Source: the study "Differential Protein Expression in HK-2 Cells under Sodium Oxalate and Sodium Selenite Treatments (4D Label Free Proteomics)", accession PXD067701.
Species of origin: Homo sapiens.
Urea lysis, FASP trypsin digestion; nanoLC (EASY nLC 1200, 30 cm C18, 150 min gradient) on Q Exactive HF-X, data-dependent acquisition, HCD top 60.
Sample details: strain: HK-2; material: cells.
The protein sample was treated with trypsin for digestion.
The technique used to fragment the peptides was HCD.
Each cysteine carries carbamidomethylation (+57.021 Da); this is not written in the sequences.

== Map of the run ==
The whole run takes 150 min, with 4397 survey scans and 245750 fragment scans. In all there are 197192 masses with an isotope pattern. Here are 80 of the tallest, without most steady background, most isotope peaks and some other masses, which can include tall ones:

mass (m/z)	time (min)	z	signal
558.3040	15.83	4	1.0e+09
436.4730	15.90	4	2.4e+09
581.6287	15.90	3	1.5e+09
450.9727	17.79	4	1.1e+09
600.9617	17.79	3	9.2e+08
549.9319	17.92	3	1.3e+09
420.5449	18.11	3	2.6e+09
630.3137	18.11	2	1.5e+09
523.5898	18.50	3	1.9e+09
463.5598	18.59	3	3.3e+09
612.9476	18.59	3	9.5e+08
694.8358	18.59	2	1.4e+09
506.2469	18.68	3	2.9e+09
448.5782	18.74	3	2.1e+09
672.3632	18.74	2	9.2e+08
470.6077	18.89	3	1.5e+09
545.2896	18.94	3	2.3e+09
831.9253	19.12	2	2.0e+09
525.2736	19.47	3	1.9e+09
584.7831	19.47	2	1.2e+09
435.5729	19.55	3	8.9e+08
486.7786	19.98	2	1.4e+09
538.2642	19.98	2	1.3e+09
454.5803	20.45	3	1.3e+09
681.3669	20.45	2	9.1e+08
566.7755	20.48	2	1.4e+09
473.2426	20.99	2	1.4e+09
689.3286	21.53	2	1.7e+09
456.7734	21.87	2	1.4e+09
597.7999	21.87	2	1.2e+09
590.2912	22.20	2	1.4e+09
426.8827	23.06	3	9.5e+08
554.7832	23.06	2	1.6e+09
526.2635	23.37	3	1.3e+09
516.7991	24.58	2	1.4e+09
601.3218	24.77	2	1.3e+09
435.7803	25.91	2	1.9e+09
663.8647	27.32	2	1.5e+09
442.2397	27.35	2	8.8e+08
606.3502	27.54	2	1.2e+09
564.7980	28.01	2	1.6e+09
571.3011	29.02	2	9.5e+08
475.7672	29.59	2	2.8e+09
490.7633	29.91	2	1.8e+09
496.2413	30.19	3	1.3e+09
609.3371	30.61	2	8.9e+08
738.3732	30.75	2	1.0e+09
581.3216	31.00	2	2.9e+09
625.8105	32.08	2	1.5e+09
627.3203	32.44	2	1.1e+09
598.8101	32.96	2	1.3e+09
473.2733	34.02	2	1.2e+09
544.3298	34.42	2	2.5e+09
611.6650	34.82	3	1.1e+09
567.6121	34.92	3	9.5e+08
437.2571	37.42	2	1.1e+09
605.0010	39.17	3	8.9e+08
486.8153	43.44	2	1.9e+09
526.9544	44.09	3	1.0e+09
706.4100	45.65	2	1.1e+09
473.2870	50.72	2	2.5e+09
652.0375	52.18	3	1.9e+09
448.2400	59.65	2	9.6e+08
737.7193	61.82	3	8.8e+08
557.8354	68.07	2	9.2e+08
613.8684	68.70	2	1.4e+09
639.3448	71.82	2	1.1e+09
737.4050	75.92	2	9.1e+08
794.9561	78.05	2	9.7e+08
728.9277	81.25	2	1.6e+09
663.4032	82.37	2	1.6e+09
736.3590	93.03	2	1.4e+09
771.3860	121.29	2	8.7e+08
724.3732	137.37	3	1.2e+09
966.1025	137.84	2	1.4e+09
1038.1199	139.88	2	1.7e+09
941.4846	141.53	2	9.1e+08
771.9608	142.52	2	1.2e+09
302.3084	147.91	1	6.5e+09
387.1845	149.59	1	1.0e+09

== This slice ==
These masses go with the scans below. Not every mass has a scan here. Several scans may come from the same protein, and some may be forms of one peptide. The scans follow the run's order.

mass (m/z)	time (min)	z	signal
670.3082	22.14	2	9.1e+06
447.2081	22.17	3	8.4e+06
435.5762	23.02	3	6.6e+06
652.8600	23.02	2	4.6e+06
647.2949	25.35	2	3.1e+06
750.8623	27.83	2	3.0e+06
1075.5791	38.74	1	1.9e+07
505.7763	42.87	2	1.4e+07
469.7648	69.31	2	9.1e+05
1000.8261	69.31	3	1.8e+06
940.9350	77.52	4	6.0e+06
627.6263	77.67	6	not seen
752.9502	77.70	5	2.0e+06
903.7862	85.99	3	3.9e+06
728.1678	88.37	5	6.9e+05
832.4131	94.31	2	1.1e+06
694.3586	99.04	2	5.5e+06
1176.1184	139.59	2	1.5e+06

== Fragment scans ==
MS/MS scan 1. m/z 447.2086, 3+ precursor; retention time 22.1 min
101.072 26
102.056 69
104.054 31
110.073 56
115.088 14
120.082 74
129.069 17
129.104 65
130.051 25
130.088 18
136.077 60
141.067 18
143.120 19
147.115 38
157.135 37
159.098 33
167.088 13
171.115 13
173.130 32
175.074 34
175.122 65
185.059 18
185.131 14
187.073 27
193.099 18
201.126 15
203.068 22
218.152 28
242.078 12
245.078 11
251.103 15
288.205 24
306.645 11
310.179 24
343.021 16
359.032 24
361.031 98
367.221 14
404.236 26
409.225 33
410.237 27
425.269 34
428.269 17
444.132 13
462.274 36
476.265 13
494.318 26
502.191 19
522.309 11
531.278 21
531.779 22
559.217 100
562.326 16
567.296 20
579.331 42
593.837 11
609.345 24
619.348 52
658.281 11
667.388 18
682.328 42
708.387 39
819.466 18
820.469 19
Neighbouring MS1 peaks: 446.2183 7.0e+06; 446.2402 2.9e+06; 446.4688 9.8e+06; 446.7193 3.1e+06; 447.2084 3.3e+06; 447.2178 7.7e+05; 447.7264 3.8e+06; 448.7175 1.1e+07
Ranking:
#1 DRDDGVDYWAK | confident
Protein: Bcl-2-associated transcription factor 1 (BCLAF1, Q9NYF8)
Ion assignments:
129.104 → y1-H2O
130.088 → y1-NH3
136.077 → Imm-Y
147.115 → y1
201.126 → y2-NH3
218.152 → y2
404.236 → y3
502.191 → b4
559.217 → b5
567.296 → y4
658.281 → b6
682.328 → y5

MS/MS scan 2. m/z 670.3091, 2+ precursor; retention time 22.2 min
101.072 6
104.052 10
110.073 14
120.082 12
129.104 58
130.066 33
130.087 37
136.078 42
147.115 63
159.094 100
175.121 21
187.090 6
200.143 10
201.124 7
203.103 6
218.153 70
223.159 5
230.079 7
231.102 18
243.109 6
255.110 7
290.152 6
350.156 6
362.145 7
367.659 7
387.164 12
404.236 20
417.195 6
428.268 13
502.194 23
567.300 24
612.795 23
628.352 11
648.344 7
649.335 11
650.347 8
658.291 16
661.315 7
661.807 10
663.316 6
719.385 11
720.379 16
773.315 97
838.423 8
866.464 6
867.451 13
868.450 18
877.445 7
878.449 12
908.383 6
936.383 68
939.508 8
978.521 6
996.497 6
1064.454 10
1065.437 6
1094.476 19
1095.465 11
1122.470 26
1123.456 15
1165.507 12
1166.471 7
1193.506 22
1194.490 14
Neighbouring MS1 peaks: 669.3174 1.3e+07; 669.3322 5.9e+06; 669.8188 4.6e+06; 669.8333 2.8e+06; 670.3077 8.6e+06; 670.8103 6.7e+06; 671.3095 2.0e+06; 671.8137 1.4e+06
Same neutral mass as scan 1, in a different charge state and at about the same time. Recurring here: that scan's b4, b6, y1, y2, y3 and y4.
Ranking:
#1 DRDDGVDYWAK | confident
Protein: Bcl-2-associated transcription factor 1 (BCLAF1, Q9NYF8)
Ion assignments:
129.104 → y1-H2O
130.087 → y1-NH3
136.078 → Imm-Y
147.115 → y1
159.094 → Imm-W
200.143 → y2-H2O
201.124 → y2-NH3
218.153 → y2
255.110 → b2-NH3
350.156 → YW internal
387.164 → b3
404.236 → y3
502.194 → b4
567.300 → y4
612.795 → y10^2
658.291 → b6
661.807 → prec-NH3^2
773.315 → b7
838.423 → y7
908.383 → a8
936.383 → b8
1094.476 → a9
1122.470 → b9
1165.507 → a10
1193.506 → b10

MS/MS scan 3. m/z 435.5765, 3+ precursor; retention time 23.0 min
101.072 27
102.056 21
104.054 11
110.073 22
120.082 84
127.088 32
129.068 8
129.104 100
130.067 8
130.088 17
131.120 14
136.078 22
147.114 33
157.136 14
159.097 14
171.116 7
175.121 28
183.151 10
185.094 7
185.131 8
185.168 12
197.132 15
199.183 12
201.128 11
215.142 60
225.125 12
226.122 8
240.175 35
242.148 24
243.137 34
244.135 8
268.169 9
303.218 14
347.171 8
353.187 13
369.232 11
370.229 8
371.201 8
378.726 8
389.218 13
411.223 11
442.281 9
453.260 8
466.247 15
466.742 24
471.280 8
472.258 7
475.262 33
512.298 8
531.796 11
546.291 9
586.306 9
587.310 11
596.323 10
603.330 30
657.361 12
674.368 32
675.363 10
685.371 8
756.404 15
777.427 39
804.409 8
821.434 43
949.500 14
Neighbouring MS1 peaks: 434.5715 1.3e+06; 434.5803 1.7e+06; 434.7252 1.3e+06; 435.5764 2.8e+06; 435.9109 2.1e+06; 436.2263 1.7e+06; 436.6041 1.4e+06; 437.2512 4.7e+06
Ranking:
#1 IEIQFAQGDRK | confident
Protein: Serine/arginine-rich splicing factor 10 (SRSF10, O75494) (or a close relative)
Ion assignments:
101.072 → Imm-Q
102.056 → Imm-E
120.082 → Imm-F
129.104 → y1-H2O
130.088 → y1-NH3
147.114 → y1
215.142 → a2
225.125 → b2-H2O
243.137 → b2
303.218 → y2
411.223 → y7^2
466.247 → y8-H2O^2
466.742 → y8-NH3^2
531.796 → y9^2
586.306 → y5-NH3
587.310 → y10-H2O^2
596.323 → y10^2
603.330 → y5
674.368 → y6
685.371 → b6-NH3
804.409 → y7-NH3
821.434 → y7
949.500 → y8

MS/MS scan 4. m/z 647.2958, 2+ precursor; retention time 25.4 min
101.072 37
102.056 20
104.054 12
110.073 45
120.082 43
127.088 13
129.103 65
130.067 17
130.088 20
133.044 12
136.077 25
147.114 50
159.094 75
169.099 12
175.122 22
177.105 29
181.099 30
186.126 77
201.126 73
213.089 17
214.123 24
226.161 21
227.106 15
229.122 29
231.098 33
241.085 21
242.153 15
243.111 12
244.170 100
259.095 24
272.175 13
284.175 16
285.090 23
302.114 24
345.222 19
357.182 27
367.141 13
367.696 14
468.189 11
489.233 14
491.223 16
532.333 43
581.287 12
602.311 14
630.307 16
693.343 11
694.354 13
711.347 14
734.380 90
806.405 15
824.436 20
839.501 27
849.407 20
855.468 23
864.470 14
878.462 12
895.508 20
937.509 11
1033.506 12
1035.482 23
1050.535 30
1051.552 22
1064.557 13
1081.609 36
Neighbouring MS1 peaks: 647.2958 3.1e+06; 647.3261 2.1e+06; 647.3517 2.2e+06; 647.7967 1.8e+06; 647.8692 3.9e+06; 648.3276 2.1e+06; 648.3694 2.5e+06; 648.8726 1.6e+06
Ranking:
#1 EEWDPEYTPK | confident
Protein: Bcl-2-associated transcription factor 1 (BCLAF1, Q9NYF8) (or a close relative)
Ion assignments:
102.056 → a1
129.103 → y1-H2O
130.088 → y1-NH3
136.077 → Imm-Y
147.114 → y1
159.094 → Imm-W
231.098 → a2
241.085 → b2-H2O
244.170 → y2
259.095 → b2
367.696 → y6^2
734.380 → y6
849.407 → y7
1035.482 → y8

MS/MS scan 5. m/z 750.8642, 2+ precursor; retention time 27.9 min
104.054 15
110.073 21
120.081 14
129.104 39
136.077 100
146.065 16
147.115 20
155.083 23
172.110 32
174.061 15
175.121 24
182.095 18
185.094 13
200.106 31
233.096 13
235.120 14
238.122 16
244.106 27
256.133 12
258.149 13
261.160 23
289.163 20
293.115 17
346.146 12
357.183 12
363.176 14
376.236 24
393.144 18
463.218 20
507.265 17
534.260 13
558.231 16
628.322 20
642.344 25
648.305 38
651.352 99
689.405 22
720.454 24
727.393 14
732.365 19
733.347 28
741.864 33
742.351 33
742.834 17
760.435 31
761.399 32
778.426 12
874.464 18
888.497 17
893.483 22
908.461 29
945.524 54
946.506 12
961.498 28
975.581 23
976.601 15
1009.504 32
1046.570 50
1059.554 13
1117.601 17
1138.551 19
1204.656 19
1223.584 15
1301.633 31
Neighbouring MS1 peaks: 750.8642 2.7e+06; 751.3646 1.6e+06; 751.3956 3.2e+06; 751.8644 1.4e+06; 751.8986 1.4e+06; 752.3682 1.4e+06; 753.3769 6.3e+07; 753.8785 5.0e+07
Ranking:
#1 YNDFSFVTHTNR | fairly confident
Protein: Phosphatidylserine decarboxylase proenzyme, mitochondrial (PISD, Q9UG56)
Ion assignments:
110.073 → Imm-H
120.081 → Imm-F
136.077 → Imm-Y
175.121 → y1
289.163 → y2
393.144 → b3
628.322 → y5
727.393 → y6
742.351 → prec-NH3^2
874.464 → y7
961.498 → y8
1223.584 → y10

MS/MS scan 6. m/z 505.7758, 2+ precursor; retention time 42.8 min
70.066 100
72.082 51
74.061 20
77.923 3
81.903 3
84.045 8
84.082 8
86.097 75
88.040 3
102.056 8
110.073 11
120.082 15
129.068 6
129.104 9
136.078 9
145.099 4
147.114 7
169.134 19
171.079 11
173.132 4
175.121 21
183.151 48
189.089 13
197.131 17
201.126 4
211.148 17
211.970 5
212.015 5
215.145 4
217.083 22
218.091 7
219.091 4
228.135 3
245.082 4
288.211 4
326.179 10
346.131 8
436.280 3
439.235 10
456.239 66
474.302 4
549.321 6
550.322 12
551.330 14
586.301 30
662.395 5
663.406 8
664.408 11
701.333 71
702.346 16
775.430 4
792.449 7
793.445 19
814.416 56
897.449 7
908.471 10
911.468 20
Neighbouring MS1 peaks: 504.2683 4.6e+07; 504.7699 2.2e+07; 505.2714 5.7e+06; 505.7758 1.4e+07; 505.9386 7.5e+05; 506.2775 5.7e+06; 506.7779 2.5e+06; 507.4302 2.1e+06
Ranking:
#1 VPLDFYTR | confident
Protein: Serine/arginine-rich splicing factor 10 (SRSF10, O75494)
Ion assignments:
70.066 → Imm-P
72.082 → Imm-V
74.061 → Imm-T
86.097 → Imm-L/I
88.040 → Imm-D
120.082 → Imm-F
136.078 → Imm-Y
169.134 → a2
175.121 → y1
183.151 → PL-CO internal
197.131 → b2
211.148 → PL internal
439.235 → y3
456.239 → y7^2
586.301 → y4
701.333 → y5
814.416 → y6
911.468 → y7

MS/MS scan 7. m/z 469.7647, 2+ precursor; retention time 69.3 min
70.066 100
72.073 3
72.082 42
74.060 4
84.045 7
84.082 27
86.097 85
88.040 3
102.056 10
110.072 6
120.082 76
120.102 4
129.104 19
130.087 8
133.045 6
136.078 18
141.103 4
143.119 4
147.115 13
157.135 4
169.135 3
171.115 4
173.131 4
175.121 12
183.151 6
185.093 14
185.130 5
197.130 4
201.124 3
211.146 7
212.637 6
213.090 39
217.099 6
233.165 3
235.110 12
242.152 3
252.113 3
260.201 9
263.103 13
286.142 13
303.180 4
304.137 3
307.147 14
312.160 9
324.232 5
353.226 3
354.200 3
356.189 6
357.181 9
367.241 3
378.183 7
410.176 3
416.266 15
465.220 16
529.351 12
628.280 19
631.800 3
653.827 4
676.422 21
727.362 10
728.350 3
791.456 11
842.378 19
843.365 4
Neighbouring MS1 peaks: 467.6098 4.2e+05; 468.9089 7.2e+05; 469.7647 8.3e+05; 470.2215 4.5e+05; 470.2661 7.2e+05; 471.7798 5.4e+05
Ranking:
#1 FDFLLQR | fairly confident
Protein: DNA polymerase epsilon catalytic subunit A (POLE, Q07864)
Ion assignments:
84.045 → Imm-Q-NH3
86.097 → Imm-L/I
88.040 → Imm-D
120.082 → Imm-F
175.121 → y1
235.110 → a2
263.103 → b2
303.180 → y2
410.176 → b3
416.266 → y3
529.351 → y4
676.422 → y5
791.456 → y6

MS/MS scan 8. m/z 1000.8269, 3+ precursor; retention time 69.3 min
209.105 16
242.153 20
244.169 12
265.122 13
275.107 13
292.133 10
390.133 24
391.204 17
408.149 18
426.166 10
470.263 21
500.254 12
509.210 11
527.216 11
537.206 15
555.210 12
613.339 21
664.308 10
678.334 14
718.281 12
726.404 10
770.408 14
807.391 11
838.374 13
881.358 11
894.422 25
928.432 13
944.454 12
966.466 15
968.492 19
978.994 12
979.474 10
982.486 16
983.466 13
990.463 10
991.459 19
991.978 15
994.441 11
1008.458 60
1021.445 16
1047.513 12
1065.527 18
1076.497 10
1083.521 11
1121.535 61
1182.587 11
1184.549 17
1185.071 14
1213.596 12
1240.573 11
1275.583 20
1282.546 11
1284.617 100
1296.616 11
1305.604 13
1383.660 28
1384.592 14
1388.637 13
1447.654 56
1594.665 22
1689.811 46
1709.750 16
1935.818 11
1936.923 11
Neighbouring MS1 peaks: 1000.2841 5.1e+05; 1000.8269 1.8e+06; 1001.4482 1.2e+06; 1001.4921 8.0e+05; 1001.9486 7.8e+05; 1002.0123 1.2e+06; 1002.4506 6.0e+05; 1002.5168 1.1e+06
Ranking:
#1 HALEEEEKVPVEQVTNFEEVCDEIK | fairly confident
Protein: DNA polymerase epsilon catalytic subunit A (POLE, Q07864)
Ion assignments:
209.105 → b2
664.308 → y5
838.374 → b7
966.466 → b8
1021.445 → y8
1047.513 → b9-H2O
1065.527 → b9
1240.573 → b21-NH3^2
1275.583 → y21^2
1282.546 → y10

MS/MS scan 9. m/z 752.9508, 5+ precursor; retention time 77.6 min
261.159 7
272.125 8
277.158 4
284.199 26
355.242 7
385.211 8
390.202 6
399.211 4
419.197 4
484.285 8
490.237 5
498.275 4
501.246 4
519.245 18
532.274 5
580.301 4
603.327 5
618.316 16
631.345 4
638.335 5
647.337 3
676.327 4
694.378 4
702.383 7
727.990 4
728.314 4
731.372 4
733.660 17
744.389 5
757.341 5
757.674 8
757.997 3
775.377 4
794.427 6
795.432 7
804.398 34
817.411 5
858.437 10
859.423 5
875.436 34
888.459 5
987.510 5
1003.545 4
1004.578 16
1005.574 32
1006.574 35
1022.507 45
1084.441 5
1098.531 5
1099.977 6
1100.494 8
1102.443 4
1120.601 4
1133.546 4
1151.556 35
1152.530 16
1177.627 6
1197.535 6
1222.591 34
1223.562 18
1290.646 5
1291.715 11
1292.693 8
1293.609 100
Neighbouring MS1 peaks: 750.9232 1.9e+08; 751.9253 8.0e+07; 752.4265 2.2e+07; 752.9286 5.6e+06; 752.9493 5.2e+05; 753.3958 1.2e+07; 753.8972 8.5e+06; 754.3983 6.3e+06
Ranking:
#1 EGNELYHCVIYLAPGDYHCFHSPTDWTVSHR | tentative
Protein: Phosphatidylserine decarboxylase proenzyme, mitochondrial (PISD, Q9UG56), if the peptide is right
Ion assignments:
399.211 → y3
498.275 → y4
501.246 → y8^2
733.660 → y18^3
757.341 → y19^3
757.674 → y19^3+i
1084.441 → b9-H2O
1098.531 → y9
1099.977 → y18^2
1102.443 → b9
1197.535 → b10-H2O

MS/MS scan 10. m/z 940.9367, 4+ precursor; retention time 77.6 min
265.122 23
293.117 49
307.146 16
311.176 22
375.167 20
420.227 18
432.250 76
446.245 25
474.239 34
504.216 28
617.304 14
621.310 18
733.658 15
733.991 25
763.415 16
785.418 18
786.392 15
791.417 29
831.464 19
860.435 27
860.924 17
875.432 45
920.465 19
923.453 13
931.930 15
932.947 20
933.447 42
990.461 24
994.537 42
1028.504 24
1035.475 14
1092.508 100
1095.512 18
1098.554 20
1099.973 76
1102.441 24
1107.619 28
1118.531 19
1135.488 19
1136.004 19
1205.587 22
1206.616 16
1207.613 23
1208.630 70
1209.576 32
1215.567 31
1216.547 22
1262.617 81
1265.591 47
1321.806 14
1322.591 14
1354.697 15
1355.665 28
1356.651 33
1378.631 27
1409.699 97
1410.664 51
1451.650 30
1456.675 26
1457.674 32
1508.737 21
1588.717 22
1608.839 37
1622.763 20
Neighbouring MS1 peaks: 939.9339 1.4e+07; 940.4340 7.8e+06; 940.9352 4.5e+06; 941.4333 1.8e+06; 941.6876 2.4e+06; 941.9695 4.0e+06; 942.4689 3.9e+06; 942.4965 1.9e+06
Ranking:
#1 EGNELYHCVIYLAPGDYHCFHSPTDWTVSHR | tentative
Protein: Phosphatidylserine decarboxylase proenzyme, mitochondrial (PISD, Q9UG56), if the peptide is right
Ion assignments:
733.658 → y18^3
733.991 → y18^3+i
785.418 → y6
1098.554 → y9
1099.973 → y18^2
1102.441 → b9
1135.488 → y19^2
1215.567 → b10
1378.631 → b11

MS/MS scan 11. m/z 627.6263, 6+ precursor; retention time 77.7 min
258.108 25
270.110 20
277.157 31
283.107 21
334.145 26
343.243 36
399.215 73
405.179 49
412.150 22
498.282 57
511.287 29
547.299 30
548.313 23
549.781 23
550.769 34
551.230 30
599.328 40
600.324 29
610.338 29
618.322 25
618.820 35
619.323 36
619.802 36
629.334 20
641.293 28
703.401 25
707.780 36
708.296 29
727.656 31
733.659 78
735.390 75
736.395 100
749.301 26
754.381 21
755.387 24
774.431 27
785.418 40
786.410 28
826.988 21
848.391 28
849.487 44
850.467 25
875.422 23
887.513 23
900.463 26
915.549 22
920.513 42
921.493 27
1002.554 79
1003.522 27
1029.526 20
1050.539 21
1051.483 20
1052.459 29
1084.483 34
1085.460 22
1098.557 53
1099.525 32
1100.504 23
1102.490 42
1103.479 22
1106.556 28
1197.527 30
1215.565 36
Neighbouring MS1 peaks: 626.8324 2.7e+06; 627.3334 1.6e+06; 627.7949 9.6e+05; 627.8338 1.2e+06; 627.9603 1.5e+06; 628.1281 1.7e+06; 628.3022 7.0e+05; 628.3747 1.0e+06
Ranking:
#1 EGNELYHCVIYLAPGDYHCFHSPTDWTVSHR | tentative
Protein: Phosphatidylserine decarboxylase proenzyme, mitochondrial (PISD, Q9UG56), if the peptide is right
Ion assignments:
283.107 → b3-H2O
399.215 → y3
412.150 → b4-H2O
498.282 → y4
549.781 → y9^2
599.328 → y5
733.659 → y18^3
785.418 → y6
1084.483 → b9-H2O
1085.460 → b9-NH3
1098.557 → y9
1102.490 → b9
1197.527 → b10-H2O
1215.565 → b10

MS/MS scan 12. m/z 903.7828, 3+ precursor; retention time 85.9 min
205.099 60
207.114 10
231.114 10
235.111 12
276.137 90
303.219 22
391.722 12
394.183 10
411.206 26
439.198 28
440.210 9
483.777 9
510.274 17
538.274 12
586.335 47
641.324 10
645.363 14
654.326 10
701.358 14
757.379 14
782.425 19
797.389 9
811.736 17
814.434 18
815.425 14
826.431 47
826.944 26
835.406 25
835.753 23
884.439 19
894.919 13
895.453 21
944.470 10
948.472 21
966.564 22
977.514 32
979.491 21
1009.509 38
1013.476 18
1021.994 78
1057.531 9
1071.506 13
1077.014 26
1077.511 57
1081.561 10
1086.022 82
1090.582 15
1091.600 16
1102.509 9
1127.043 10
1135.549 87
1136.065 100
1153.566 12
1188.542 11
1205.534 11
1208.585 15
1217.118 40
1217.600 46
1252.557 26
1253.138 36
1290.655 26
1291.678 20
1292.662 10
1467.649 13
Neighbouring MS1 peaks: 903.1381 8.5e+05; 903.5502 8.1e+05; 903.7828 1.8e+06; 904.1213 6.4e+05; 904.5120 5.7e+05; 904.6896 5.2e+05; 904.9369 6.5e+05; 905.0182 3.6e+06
Ranking:
#1 GFAYVQ(deam)FEDVRDAEDALHNLDRK | fairly confident
#2 GFAYVQFEDVRDAEDALHNLDRK isolated at M+1 | doubtful
The 1 Da shift has two readings: isotope or deamidation.
Protein: Serine/arginine-rich splicing factor 10 (SRSF10, O75494)
Ion assignments for the leading candidate:
205.099 → b2
207.114 → AY-CO internal
235.111 → AY internal
276.137 → b3
303.219 → y2
391.722 → y6^2
411.206 → a4
439.198 → b4
483.777 → y8^2
510.274 → a5
538.274 → b5
641.324 → y11^2
645.363 → y5
782.425 → y6
826.431 → y14^2
948.472 → y16^2
966.564 → y8
1013.476 → y17-NH3^2
1021.994 → y17^2
1077.511 → y18-H2O^2
1081.561 → y9
1127.043 → y19-H2O^2
1136.065 → y19^2
1208.585 → y20-H2O^2
1217.600 → y20^2
1253.138 → y21^2

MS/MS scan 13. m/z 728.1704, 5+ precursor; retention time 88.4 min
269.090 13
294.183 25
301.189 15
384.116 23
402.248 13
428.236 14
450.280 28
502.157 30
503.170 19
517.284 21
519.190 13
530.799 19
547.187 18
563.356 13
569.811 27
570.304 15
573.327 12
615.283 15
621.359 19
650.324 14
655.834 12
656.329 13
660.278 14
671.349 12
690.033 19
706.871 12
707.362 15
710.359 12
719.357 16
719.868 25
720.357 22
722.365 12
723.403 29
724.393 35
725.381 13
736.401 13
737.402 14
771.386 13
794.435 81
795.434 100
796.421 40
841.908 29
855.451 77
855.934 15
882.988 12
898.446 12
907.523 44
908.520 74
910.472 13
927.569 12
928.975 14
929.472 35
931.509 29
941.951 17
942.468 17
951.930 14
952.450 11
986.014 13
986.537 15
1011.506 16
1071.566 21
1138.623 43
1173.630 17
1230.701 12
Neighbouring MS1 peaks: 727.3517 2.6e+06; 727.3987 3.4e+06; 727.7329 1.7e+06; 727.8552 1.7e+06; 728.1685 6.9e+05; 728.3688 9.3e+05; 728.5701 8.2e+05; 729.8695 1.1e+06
Ranking:
#1 LHLKEDPNLISVNNFEDCSLCPSVPIEHGFR | tentative
Protein: Protein TASOR (TASOR, Q9UK61), if the peptide is right
Ion assignments:
530.799 → b9^2
569.811 → y10^2
736.401 → b6
737.402 → b13^2
794.435 → b14^2
855.451 → y7
929.472 → b8-H2O
951.930 → y16^2

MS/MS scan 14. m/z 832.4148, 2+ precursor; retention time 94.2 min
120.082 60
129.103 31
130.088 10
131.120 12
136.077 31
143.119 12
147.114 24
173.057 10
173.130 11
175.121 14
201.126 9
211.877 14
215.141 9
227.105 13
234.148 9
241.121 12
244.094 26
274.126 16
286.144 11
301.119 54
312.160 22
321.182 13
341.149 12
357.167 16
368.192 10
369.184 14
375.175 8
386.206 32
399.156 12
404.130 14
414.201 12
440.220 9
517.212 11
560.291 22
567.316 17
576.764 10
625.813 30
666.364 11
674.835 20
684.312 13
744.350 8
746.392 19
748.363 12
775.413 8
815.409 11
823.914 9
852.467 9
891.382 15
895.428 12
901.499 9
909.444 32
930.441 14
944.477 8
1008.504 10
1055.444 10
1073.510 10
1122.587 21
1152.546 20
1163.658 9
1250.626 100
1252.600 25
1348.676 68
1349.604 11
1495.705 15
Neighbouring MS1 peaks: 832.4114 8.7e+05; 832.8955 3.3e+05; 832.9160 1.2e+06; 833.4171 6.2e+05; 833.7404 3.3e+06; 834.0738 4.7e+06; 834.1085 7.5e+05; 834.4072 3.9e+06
Ranking:
#1 DGAGLPGEDWVFVSSK | confident
Protein: GDP-L-fucose synthase (GFUS, Q13630)
Ion assignments:
120.082 → Imm-F
129.103 → y1-H2O
130.088 → y1-NH3
147.114 → y1
173.057 → b2
234.148 → y2
244.094 → b3
301.119 → b4
321.182 → y3
386.206 → a5
399.156 → PGED internal
414.201 → b5
567.316 → y5
625.813 → y11^2
746.392 → y14^2
852.467 → y7
1250.626 → y11

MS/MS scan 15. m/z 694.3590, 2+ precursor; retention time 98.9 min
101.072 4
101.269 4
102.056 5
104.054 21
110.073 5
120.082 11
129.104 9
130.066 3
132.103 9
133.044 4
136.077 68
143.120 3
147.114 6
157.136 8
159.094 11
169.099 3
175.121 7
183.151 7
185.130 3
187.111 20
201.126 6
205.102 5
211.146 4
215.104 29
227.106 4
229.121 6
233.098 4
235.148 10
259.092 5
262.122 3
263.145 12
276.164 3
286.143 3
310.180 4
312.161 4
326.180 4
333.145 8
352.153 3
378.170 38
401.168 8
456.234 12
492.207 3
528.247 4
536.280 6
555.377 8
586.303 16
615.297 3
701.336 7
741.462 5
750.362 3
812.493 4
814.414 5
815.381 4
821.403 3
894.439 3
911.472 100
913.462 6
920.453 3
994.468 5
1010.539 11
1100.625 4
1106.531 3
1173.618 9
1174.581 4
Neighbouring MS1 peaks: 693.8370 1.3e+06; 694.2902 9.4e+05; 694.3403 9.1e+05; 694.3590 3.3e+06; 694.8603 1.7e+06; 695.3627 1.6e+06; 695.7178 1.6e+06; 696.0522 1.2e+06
Relative to scan 6, the neutral mass is about 377.17 Da heavier. The peaks in common include that scan's y1, y4, y5, y6, y7 and y7^2.
Ranking:
#1 DVYVPLDFYTR | confident
Protein: Serine/arginine-rich splicing factor 10 (SRSF10, O75494)
Ion assignments:
120.082 → Imm-F
136.077 → Imm-Y
175.121 → y1
183.151 → PL-CO internal
187.111 → a2
201.126 → LD-CO internal
211.146 → PL internal
215.104 → b2
229.121 → LD internal
276.164 → y2
378.170 → b3
456.234 → y7^2
586.303 → y4
701.336 → y5
814.414 → y6
894.439 → y7-NH3
911.472 → y7
1010.539 → y8
1173.618 → y9

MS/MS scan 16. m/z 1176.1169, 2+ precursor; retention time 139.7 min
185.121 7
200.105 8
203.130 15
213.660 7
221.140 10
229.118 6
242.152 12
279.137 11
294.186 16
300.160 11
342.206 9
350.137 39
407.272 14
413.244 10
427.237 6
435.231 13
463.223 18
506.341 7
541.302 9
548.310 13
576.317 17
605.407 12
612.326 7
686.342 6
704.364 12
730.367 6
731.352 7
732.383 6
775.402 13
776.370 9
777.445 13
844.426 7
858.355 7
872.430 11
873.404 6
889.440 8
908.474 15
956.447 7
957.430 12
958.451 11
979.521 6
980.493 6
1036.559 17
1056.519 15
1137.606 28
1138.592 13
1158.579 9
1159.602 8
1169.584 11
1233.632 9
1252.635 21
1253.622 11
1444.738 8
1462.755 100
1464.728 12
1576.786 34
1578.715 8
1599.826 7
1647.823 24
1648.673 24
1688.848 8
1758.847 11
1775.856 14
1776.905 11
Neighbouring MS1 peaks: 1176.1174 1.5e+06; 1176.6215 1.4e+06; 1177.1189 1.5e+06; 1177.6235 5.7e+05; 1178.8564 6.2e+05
Ranking:
#1 YADLLQANPLDTGAMGDVVIFK | confident
Protein: Protein TASOR (TASOR, Q9UK61)
Ion assignments:
200.105 → QA internal
229.118 → DL internal
242.152 → LQ internal
294.186 → y2
300.160 → ADL internal
342.206 → DLL internal
350.137 → b3
407.272 → y3
413.244 → ADLL internal
463.223 → b4
506.341 → y4
548.310 → a5
576.317 → b5
605.407 → y5
686.342 → b6-H2O
704.364 → b6
775.402 → b7
777.445 → y7
872.430 → b8-NH3
889.440 → b8
908.474 → y8
979.521 → y9
1036.559 → y10
1137.606 → y11
1252.635 → y12
1444.738 → y14-H2O
1462.755 → y14
1576.786 → y15
1647.823 → y16
1758.847 → y17-NH3

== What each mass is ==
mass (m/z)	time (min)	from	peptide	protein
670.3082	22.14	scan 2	DRDDGVDYWAK	BCLAF1
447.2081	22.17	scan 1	DRDDGVDYWAK	BCLAF1
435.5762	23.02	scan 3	IEIQFAQGDRK	SRSF10 (or a close relative)
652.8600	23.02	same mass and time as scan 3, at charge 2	IEIQFAQGDRK	SRSF10 (or a close relative)
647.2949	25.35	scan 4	EEWDPEYTPK	BCLAF1 (or a close relative)
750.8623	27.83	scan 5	YNDFSFVTHTNR	PISD
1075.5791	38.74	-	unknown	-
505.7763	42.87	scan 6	VPLDFYTR	SRSF10
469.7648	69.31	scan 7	FDFLLQR	POLE
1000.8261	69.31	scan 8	HALEEEEKVPVEQVTNFEEVCDEIK	POLE
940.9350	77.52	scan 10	EGNELYHCVIYLAPGDYHCFHSPTDWTVSHR (uncertain)	PISD, if the peptide is right
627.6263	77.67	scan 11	EGNELYHCVIYLAPGDYHCFHSPTDWTVSHR (uncertain)	PISD, if the peptide is right
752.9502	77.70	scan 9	EGNELYHCVIYLAPGDYHCFHSPTDWTVSHR (uncertain)	PISD, if the peptide is right
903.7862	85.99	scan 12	GFAYVQ(deam)FEDVRDAEDALHNLDRK	SRSF10
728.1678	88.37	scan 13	LHLKEDPNLISVNNFEDCSLCPSVPIEHGFR (uncertain)	TASOR, if the peptide is right
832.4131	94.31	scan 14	DGAGLPGEDWVFVSSK	GFUS
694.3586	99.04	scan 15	DVYVPLDFYTR	SRSF10
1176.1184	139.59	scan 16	YADLLQANPLDTGAMGDVVIFK	TASOR

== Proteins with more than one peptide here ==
- Scans 1, 2 and 4: 2 peptides of Bcl-2-associated transcription factor 1 (BCLAF1, Q9NYF8). These scans cover residues 833-842 and 851-861 of its 920 residues. 1 of the peptides could also come from a close relative.
- Scans 3, 6, 12 and 15: 4 peptides of Serine/arginine-rich splicing factor 10 (SRSF10, O75494). These scans cover residues 38-48, 52-74 and 81-91 of its 262 residues. 1 of the peptides could also come from a close relative.
- Scans 7 and 8: 2 peptides of DNA polymerase epsilon catalytic subunit A (POLE, Q07864). These scans cover residues 567-573 and 580-604 of its 2286 residues.